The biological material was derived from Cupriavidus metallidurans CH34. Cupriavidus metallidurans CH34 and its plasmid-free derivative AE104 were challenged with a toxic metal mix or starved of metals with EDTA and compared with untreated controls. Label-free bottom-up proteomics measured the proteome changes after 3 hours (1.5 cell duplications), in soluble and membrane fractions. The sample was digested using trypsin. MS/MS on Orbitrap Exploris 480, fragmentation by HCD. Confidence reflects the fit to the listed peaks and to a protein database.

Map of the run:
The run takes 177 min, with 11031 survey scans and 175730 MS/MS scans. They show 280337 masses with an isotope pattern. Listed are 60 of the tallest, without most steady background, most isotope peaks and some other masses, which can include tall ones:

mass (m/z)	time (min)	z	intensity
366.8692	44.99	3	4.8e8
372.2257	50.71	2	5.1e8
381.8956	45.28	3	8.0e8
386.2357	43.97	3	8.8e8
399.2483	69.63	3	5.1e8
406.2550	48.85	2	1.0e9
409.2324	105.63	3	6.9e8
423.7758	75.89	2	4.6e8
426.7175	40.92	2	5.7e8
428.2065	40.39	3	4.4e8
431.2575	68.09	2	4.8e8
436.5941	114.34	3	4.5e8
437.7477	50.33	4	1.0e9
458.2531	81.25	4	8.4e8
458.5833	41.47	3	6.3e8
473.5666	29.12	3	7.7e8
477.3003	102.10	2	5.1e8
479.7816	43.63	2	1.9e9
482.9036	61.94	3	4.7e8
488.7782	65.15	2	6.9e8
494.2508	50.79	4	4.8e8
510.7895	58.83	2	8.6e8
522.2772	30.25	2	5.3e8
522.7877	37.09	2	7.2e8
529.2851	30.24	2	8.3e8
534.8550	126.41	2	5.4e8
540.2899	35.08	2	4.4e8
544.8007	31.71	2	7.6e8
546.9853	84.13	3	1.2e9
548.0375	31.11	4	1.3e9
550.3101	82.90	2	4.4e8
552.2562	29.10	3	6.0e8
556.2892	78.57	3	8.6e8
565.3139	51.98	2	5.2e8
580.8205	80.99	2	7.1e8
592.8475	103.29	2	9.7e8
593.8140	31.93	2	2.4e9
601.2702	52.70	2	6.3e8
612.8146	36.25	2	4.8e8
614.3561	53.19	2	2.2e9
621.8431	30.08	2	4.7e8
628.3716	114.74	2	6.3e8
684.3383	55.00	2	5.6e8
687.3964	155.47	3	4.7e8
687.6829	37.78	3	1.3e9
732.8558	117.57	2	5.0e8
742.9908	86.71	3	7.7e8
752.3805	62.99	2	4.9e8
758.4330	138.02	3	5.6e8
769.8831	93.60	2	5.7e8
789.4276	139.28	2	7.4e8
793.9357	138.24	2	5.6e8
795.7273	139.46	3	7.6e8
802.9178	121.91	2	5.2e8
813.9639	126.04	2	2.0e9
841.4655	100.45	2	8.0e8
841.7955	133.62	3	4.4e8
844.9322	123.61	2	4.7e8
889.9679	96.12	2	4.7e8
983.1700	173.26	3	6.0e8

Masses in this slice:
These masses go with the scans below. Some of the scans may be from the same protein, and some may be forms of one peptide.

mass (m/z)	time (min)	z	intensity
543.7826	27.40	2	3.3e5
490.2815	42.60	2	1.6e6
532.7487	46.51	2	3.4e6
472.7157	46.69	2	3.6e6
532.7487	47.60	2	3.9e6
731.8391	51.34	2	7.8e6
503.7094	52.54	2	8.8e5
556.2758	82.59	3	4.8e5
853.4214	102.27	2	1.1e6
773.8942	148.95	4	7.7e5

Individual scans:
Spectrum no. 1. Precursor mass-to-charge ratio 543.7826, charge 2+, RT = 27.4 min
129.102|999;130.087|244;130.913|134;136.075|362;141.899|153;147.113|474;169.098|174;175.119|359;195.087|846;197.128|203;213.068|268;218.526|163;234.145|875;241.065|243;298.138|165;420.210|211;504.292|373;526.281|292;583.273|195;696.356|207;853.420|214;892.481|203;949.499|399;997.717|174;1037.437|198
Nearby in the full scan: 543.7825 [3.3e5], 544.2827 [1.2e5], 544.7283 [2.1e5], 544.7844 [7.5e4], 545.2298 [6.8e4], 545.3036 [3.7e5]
Peak labels:
129.102  y1-18
130.087  y1-17
136.075  Imm-Y
147.113  y1
195.087  b2
197.128  internal PV
234.145  y2
420.210  y4
504.292  b5
583.273  y5
696.356  y6
853.420  b8
892.481  y8
949.499  y9
Plausible peptides: {"HGPVLYADSK": "very strong, 99%"}
Protein: Penicillin amidase (Peptidase S45) (Rmet_5635, Q1LBI2)

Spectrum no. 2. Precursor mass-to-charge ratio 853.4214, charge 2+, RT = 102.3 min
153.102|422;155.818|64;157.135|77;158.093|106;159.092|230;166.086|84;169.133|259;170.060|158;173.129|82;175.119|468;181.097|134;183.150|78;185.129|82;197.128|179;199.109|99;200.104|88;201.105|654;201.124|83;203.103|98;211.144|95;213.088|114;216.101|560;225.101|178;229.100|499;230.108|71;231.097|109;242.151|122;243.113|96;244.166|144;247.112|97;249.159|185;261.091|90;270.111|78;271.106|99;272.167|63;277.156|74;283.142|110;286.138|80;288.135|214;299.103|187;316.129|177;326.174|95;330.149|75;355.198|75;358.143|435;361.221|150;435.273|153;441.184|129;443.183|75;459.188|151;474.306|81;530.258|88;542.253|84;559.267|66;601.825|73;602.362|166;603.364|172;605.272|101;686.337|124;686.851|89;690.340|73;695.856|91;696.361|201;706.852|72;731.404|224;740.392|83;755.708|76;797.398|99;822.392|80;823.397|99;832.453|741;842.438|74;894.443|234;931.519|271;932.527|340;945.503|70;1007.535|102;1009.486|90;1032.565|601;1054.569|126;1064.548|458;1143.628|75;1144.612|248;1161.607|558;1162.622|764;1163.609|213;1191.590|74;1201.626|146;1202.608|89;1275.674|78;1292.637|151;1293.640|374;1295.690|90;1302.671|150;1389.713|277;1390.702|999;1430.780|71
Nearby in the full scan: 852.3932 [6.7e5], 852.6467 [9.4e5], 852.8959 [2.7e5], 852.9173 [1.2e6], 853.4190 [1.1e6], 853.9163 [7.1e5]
Peak labels:
158.093  y1-17
159.092  Imm-W
175.119  y1
288.135  a2
316.129  b2
358.143  internal EPM
361.221  y3
459.188  internal PMET
474.306  y4
602.362  y5
603.364  y5 M+1
686.851  y12-17^2+
731.404  y6
832.453  y7
931.519  y8
932.527  y8 M+1
1032.565  y9
1161.607  y10
1292.637  y11
1293.640  y11 M+1
1389.713  y12
Plausible peptides: {"WEPMETVTEQISVR as its M+1 isotope": "very strong, 99%"}
Protein: Penicillin amidase (Peptidase S45) (Rmet_5635, Q1LBI2)

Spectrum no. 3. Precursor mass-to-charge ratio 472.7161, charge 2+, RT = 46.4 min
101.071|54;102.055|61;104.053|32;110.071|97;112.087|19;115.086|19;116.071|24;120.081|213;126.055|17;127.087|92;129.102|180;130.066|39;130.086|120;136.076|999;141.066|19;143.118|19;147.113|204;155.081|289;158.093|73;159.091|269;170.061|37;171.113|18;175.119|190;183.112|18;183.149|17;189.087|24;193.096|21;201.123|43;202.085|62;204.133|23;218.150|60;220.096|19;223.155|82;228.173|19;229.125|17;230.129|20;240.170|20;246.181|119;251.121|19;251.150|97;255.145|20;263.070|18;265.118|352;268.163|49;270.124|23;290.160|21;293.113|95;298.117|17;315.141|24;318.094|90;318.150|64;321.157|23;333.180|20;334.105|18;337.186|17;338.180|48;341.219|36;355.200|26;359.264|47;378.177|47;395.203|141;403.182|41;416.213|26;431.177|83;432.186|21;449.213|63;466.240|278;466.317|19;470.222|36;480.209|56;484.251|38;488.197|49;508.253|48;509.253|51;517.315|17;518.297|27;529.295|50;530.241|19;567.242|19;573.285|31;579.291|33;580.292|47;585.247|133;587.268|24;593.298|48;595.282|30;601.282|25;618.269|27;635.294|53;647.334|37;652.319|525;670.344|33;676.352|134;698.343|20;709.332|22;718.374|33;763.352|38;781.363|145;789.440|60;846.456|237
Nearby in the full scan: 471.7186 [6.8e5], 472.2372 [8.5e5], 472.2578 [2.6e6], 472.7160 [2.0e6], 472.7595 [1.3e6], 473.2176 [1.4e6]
Peak labels:
102.055  Imm-E
112.087  Imm-R-17
136.076  Imm-Y
158.093  y1-17
159.091  Imm-W
175.119  y1
265.118  a2
293.113  b2
318.150  y5-17^2+
321.157  y2-17
338.180  y2
378.177  y3-17
395.203  y3
449.213  y4-17
466.240  y4
635.294  y5-17
652.319  y5
763.352  y6-18
781.363  y6
Plausible peptides: {"YEWAGYR": "very strong, 99%"}
Protein: Penicillin amidase (Peptidase S45) (Rmet_5635, Q1LBI2)

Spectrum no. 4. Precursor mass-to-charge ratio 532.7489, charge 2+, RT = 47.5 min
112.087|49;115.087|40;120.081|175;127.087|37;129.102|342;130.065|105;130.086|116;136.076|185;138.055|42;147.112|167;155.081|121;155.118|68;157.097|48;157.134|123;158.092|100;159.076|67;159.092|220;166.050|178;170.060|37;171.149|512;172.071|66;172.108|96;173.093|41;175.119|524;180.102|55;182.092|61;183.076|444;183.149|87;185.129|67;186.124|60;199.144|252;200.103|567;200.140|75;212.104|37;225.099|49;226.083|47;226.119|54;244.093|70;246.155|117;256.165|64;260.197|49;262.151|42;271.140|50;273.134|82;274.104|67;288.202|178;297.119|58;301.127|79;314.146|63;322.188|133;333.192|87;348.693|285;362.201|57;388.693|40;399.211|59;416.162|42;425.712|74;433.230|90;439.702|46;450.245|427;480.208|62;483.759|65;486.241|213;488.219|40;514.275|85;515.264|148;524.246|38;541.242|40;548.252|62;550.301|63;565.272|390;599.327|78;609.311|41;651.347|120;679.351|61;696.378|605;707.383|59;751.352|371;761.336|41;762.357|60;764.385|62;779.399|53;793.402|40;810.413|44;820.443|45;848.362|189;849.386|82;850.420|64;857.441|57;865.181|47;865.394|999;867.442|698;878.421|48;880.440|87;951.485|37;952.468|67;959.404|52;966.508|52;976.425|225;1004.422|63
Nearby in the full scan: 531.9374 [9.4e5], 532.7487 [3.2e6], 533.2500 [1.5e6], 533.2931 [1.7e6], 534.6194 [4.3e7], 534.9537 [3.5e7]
Peak labels:
112.087  Imm-R-17
120.081  Imm-F
158.092  y1-17
159.092  Imm-W
172.108  a2
175.119  y1
182.092  b2-18
183.076  b2-17
200.103  b2
297.119  b3-17
314.146  b3
322.188  y2
450.245  y3
565.272  y4
751.352  y5
848.362  y6-17
865.394  y6
976.425  y7-17
Plausible peptides: {"AQNWDQFR": "very strong, 99%"}
Protein: Penicillin amidase (Peptidase S45) (Rmet_5635, Q1LBI2)

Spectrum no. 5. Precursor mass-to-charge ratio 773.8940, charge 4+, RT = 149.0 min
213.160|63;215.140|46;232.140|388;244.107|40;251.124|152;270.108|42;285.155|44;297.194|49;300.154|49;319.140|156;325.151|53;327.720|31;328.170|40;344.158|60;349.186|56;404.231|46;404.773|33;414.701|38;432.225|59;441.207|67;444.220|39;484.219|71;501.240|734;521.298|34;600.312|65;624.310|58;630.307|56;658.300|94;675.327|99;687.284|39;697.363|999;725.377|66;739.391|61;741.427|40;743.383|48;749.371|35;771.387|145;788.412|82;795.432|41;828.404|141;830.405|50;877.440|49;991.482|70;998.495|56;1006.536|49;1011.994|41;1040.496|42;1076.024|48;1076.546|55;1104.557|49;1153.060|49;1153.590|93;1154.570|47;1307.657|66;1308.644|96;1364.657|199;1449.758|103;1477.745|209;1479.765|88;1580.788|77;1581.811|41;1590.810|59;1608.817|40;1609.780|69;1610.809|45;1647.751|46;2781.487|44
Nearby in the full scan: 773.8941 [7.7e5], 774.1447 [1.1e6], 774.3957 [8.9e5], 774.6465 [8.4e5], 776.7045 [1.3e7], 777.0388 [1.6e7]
Peak labels:
215.140  internal LT
232.140  y2
244.107  internal GW
251.124  y5^2+
270.108  internal PGD
285.155  internal GNI
319.140  b3
328.170  internal MPV
349.186  y7^2+
404.231  a4
414.701  y8^2+
432.225  b4
484.219  y5-17
501.240  y5
600.312  y6
658.300  b6-17
675.327  b6
697.363  y7
771.387  b7-17
788.412  b7
828.404  y8
998.495  y10
1076.024  y20^2+
1076.546  b20^2+
1104.557  y21^2+
1153.060  y22^2+
Plausible peptides: {"FGNIGWLPGGLTVNRPNWDGLMPVPGDGR": "strong, 90%"}
Protein: Penicillin amidase (Peptidase S45) (Rmet_5635, Q1LBI2)

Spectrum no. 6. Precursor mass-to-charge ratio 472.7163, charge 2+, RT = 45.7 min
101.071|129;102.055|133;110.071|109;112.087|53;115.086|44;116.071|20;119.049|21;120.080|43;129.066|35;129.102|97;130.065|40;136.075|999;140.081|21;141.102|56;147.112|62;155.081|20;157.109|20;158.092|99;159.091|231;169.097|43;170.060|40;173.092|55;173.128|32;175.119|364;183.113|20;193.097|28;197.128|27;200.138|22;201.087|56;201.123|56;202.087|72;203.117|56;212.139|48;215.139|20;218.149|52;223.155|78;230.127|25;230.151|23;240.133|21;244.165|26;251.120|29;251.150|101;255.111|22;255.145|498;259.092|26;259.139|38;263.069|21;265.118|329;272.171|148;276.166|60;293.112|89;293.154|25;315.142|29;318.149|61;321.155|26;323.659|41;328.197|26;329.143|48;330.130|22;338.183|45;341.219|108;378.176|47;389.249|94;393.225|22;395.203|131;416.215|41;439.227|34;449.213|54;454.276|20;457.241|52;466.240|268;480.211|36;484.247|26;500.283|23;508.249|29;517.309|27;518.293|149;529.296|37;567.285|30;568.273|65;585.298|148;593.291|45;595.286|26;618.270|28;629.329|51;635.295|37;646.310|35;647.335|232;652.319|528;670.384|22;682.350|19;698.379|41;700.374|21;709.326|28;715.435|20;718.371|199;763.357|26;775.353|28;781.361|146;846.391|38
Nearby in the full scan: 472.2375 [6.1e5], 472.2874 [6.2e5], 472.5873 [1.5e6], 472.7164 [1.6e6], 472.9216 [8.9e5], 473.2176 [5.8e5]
Same precursor as scan 3. Recurring here: that scan's b2, y1, y2, y3, y4, y5 and y6.
Peak labels:
101.071  internal AG-28
102.055  Imm-E
112.087  Imm-R-17
129.066  internal AG
136.075  Imm-Y
157.109  y1-18
158.092  y1-17
159.091  Imm-W
175.119  y1
265.118  a2
293.112  b2
315.142  internal WAG
318.149  y5-17^2+
321.155  y2-17
338.183  y2
378.176  y3-17
395.203  y3
449.213  y4-17
466.240  y4
635.295  y5-17
652.319  y5
763.357  y6-18
781.361  y6
Plausible peptides: {"YEWAGYR": "very strong, 99%"}
Protein: Penicillin amidase (Peptidase S45) (Rmet_5635, Q1LBI2)
Likely also present: KQAEQIAEELTR [z=3] - y2 276.166, b3 328.197, y3 389.249, b4 457.241, y4 518.293, b5 585.298, y5 647.335, b6 698.379, y6 718.371

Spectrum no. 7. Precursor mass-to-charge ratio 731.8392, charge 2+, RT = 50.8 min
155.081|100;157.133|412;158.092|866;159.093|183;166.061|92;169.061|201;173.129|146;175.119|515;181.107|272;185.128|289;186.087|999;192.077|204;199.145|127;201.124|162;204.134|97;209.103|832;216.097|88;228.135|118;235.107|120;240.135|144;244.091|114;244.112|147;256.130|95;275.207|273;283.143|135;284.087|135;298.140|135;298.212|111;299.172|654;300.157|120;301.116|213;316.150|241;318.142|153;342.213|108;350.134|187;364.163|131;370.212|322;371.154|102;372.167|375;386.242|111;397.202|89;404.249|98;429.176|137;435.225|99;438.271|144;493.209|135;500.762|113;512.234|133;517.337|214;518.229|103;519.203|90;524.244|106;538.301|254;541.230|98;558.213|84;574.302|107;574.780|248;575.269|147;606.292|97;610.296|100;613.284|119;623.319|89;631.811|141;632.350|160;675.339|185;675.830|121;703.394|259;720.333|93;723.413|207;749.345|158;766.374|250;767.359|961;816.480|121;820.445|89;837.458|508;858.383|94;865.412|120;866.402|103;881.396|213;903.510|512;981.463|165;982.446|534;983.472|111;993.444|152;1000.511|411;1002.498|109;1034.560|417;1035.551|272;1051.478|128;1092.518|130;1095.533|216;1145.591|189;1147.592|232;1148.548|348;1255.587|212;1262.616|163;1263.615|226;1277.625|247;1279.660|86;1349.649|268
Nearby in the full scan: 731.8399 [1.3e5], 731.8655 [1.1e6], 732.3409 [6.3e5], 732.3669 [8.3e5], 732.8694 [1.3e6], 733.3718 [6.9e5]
Peak labels:
158.092  y1-17
159.093  Imm-W
175.119  y1
244.112  b2
524.244  y4
574.780  y10^2+
606.292  y5-17
610.296  y11^2+
623.319  y5
865.412  y7
1051.478  y9
1148.548  y10
Plausible peptides: {"WGAPGENQVYADR": "strong, 90%"}
Protein: Penicillin amidase (Peptidase S45) (Rmet_5635, Q1LBI2)
Likely also present: NADQMSLADIEKK [z=2] - b2 186.087, y2 275.207, b3 301.116, b4 429.176, y4 517.337, y9 1034.560

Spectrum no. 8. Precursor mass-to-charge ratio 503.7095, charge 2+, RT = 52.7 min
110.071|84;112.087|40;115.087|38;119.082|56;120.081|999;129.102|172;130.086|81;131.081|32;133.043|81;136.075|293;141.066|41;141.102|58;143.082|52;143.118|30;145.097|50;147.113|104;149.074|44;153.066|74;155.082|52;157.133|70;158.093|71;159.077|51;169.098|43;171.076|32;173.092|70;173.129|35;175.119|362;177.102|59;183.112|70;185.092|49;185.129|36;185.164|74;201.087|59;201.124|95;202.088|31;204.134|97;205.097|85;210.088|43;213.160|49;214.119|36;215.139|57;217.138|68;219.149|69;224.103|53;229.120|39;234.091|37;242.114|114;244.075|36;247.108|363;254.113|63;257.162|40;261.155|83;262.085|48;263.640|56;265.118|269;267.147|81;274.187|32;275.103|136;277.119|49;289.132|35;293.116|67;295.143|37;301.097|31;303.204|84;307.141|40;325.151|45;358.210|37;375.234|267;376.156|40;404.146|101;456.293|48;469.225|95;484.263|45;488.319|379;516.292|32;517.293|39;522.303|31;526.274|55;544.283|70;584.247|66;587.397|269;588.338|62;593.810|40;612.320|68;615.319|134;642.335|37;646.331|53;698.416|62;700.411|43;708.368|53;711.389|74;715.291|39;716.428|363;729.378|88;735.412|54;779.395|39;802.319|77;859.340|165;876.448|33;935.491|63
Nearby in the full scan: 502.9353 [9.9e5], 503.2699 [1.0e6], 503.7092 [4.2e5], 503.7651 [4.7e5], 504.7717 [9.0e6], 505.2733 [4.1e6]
Peak labels:
112.087  Imm-R-17
120.081  Imm-F
136.075  Imm-Y
158.093  y1-17
175.119  y1
177.102  a2
205.097  b2
289.132  y2-17
469.225  y3
584.247  y4
715.291  y5
802.319  y6
859.340  y7
Plausible peptides: {"FGSMDYMR": "strong, 90%"}
Protein: Penicillin amidase (Peptidase S45) (Rmet_5635, Q1LBI2)

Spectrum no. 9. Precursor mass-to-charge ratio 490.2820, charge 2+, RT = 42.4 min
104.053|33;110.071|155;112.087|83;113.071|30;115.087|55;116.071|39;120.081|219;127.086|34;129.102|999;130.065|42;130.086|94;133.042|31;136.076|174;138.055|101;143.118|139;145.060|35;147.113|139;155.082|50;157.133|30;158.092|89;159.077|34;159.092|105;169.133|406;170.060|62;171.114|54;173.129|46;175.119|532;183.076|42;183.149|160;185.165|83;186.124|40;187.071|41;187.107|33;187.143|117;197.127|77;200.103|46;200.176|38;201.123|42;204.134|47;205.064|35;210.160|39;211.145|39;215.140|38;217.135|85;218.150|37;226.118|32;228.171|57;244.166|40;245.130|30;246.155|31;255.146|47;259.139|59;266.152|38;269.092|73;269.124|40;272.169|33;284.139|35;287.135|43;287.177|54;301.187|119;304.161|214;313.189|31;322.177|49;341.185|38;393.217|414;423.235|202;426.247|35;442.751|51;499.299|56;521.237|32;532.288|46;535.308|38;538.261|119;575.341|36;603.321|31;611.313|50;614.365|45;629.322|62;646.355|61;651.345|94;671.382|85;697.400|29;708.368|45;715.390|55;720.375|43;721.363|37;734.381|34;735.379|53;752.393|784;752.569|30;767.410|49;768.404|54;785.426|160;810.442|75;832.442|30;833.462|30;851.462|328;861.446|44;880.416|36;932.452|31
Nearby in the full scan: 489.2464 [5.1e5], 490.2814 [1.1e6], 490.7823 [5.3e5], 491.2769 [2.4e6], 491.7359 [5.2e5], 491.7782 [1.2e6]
Peak labels:
112.087  Imm-R-17
120.081  Imm-F
158.092  y1-17
175.119  y1
200.176  a2
210.160  b2-18
211.145  b2-17
228.171  b2
259.139  y2-17
423.235  y3
521.237  y4-17
538.261  y4
651.345  y5
734.381  y6-18
752.393  y6
851.462  y7
Plausible peptides: {"KVTIDFTR": "very strong, 99%"}
Protein: Penicillin amidase (Peptidase S45) (Rmet_5635, Q1LBI2)

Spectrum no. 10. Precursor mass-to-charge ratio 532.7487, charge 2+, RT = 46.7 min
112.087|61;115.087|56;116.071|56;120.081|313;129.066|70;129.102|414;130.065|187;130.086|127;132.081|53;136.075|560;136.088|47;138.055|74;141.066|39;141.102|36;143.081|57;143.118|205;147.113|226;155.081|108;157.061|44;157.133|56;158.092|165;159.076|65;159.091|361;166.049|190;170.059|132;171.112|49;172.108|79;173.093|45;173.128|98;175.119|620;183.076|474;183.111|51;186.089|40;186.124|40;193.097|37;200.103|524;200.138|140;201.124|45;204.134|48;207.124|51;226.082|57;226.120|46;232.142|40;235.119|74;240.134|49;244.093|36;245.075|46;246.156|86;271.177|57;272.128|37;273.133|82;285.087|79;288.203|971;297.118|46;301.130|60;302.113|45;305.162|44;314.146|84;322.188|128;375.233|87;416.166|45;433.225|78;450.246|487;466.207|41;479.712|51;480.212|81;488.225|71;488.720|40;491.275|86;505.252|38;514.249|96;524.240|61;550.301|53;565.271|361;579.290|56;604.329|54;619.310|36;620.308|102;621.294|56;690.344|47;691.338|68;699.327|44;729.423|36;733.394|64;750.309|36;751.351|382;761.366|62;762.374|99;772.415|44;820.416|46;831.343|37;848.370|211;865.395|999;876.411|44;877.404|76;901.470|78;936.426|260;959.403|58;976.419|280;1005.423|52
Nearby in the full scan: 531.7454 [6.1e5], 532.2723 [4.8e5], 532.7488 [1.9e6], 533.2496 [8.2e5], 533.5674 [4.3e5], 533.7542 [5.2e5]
The same precursor as scan 4. Shared peaks include that scan's b2, b3, y1, y2, y3, y4, y5 and y6.
Peak labels:
112.087  Imm-R-17
120.081  Imm-F
158.092  y1-17
159.091  Imm-W
172.108  a2
175.119  y1
183.076  b2-17
200.103  b2
244.093  internal DQ
273.133  internal NW-28
297.118  b3-17
301.130  internal NW
302.113  internal WD
305.162  y2-17
314.146  b3
322.188  y2
450.246  y3
488.225  y7-18^2+
488.720  y7-17^2+
524.240  p-17^2+
565.271  y4
751.351  y5
848.370  y6-17
865.395  y6
976.419  y7-17
Plausible peptides: {"AQNWDQFR": "very strong, 99%"}
Protein: Penicillin amidase (Peptidase S45) (Rmet_5635, Q1LBI2)

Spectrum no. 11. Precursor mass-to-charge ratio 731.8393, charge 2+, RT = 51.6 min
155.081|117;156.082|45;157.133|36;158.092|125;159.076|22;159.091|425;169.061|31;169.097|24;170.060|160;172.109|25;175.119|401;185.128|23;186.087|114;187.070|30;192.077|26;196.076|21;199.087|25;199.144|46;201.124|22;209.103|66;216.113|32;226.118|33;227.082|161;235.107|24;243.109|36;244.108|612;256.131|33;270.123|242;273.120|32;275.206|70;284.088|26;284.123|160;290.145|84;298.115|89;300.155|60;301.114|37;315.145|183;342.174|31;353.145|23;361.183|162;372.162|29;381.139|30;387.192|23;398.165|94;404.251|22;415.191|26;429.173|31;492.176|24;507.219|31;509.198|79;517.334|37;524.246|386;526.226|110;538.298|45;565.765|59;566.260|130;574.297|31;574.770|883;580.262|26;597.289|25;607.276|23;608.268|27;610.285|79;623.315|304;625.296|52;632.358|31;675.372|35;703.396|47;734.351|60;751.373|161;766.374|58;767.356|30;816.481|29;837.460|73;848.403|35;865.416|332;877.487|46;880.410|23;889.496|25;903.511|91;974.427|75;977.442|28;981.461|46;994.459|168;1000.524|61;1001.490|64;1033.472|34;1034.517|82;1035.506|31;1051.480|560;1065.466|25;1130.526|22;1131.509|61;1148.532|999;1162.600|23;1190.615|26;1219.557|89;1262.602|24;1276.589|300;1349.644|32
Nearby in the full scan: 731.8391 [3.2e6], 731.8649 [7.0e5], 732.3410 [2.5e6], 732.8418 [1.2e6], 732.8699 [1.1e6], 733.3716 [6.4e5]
Same precursor as scan 7. Shared peaks include that scan's y1, y4, y5, y7, y9, y10, y10^2+ and y11^2+.
Peak labels:
155.081  internal PG
158.092  y1-17
159.076  internal GE-28
159.091  Imm-W
169.061  internal GE-18
169.097  internal AP
175.119  y1
187.070  internal GE
216.113  a2
226.118  internal GAP
235.107  internal YA
243.109  internal NQ
244.108  b2
273.120  y2-17
284.123  internal PGE
290.145  y2
315.145  b3
342.174  internal NQV
361.183  y3
398.165  internal PGEN
507.219  y4-17
524.246  y4
526.226  internal PGENQ
565.765  y10-18^2+
566.260  y10-17^2+
574.770  y10^2+
610.285  y11^2+
623.315  y5
625.296  internal PGENQV
734.351  y6-17
751.373  y6
865.416  y7
994.459  y8
1033.472  y9-18
1051.480  y9
1130.526  y10-18
1131.509  y10-17
1148.532  y10
1276.589  y12
Plausible peptides: {"WGAPGENQVYADR": "very strong, 99%"}
Protein: Penicillin amidase (Peptidase S45) (Rmet_5635, Q1LBI2)
Likely also present: NADQMSLADIEKK [z=2] - b2 186.087, y2 275.206, b3 301.114, y3 404.251, b4 429.173, y4 517.334, y5 632.358, y6 703.396, y7 816.481, y8 903.511

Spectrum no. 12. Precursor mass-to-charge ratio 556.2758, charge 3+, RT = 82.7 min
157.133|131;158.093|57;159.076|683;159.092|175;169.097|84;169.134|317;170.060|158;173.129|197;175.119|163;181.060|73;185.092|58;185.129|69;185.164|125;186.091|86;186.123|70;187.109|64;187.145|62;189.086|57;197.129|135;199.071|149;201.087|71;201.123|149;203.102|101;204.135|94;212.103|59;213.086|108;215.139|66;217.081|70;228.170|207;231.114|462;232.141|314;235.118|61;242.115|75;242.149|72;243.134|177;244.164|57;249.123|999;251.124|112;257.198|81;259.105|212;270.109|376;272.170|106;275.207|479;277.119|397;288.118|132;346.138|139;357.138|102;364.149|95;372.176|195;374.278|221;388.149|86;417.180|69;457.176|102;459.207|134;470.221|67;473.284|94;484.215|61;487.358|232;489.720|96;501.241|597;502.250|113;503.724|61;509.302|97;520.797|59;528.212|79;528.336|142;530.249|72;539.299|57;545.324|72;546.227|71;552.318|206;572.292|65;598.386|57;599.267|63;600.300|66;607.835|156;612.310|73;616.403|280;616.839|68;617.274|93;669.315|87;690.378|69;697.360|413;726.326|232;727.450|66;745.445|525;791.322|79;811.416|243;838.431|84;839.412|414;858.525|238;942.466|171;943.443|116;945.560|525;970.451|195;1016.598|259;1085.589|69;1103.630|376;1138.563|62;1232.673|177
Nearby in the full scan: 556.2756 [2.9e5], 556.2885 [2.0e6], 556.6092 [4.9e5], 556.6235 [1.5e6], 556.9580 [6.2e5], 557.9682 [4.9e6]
Against scan 5, this peptide measures about 1425.74 Da lighter. Recurring here: scan 5's y2, y5, y5^2+, y6 and y7.
Peak labels:
158.093  y1-17
159.092  Imm-W
175.119  y1
232.141  y2
242.115  y5-18^2+
251.124  y5^2+
484.215  y5-17
501.241  y5
600.300  y6
669.315  b5
697.360  y7
726.326  b6
811.416  a7
839.412  b7
970.451  b8
Plausible peptides: {"RPNWDGLMPVPGDGR": "very strong, 99%"}
Protein: Penicillin amidase (Peptidase S45) (Rmet_5635, Q1LBI2)

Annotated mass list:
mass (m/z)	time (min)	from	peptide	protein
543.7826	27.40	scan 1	HGPVLYADSK	Penicillin amidase (Peptidase S45) (Q1LBI2)
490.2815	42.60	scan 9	KVTIDFTR	Penicillin amidase (Peptidase S45) (Q1LBI2)
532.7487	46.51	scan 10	AQNWDQFR	Penicillin amidase (Peptidase S45) (Q1LBI2)
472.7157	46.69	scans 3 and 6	YEWAGYR	Penicillin amidase (Peptidase S45) (Q1LBI2)
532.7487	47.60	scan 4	AQNWDQFR	Penicillin amidase (Peptidase S45) (Q1LBI2)
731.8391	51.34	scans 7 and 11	WGAPGENQVYADR	Penicillin amidase (Peptidase S45) (Q1LBI2)
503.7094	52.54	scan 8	FGSMDYMR	Penicillin amidase (Peptidase S45) (Q1LBI2)
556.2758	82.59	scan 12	RPNWDGLMPVPGDGR	Penicillin amidase (Peptidase S45) (Q1LBI2)
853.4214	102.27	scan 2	WEPMETVTEQISVR as its M+1 isotope	Penicillin amidase (Peptidase S45) (Q1LBI2)
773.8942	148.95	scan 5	FGNIGWLPGGLTVNRPNWDGLMPVPGDGR	Penicillin amidase (Peptidase S45) (Q1LBI2)

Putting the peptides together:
- Scans 1, 2, 3, 4, 5, 6, 7, 8, 9, 10, 11 and 12: 9 peptides of Penicillin amidase (Peptidase S45) (Rmet_5635, Q1LBI2). These scans cover residues 373-386, 393-410, 430-445 and 451-499 of its 812 residues.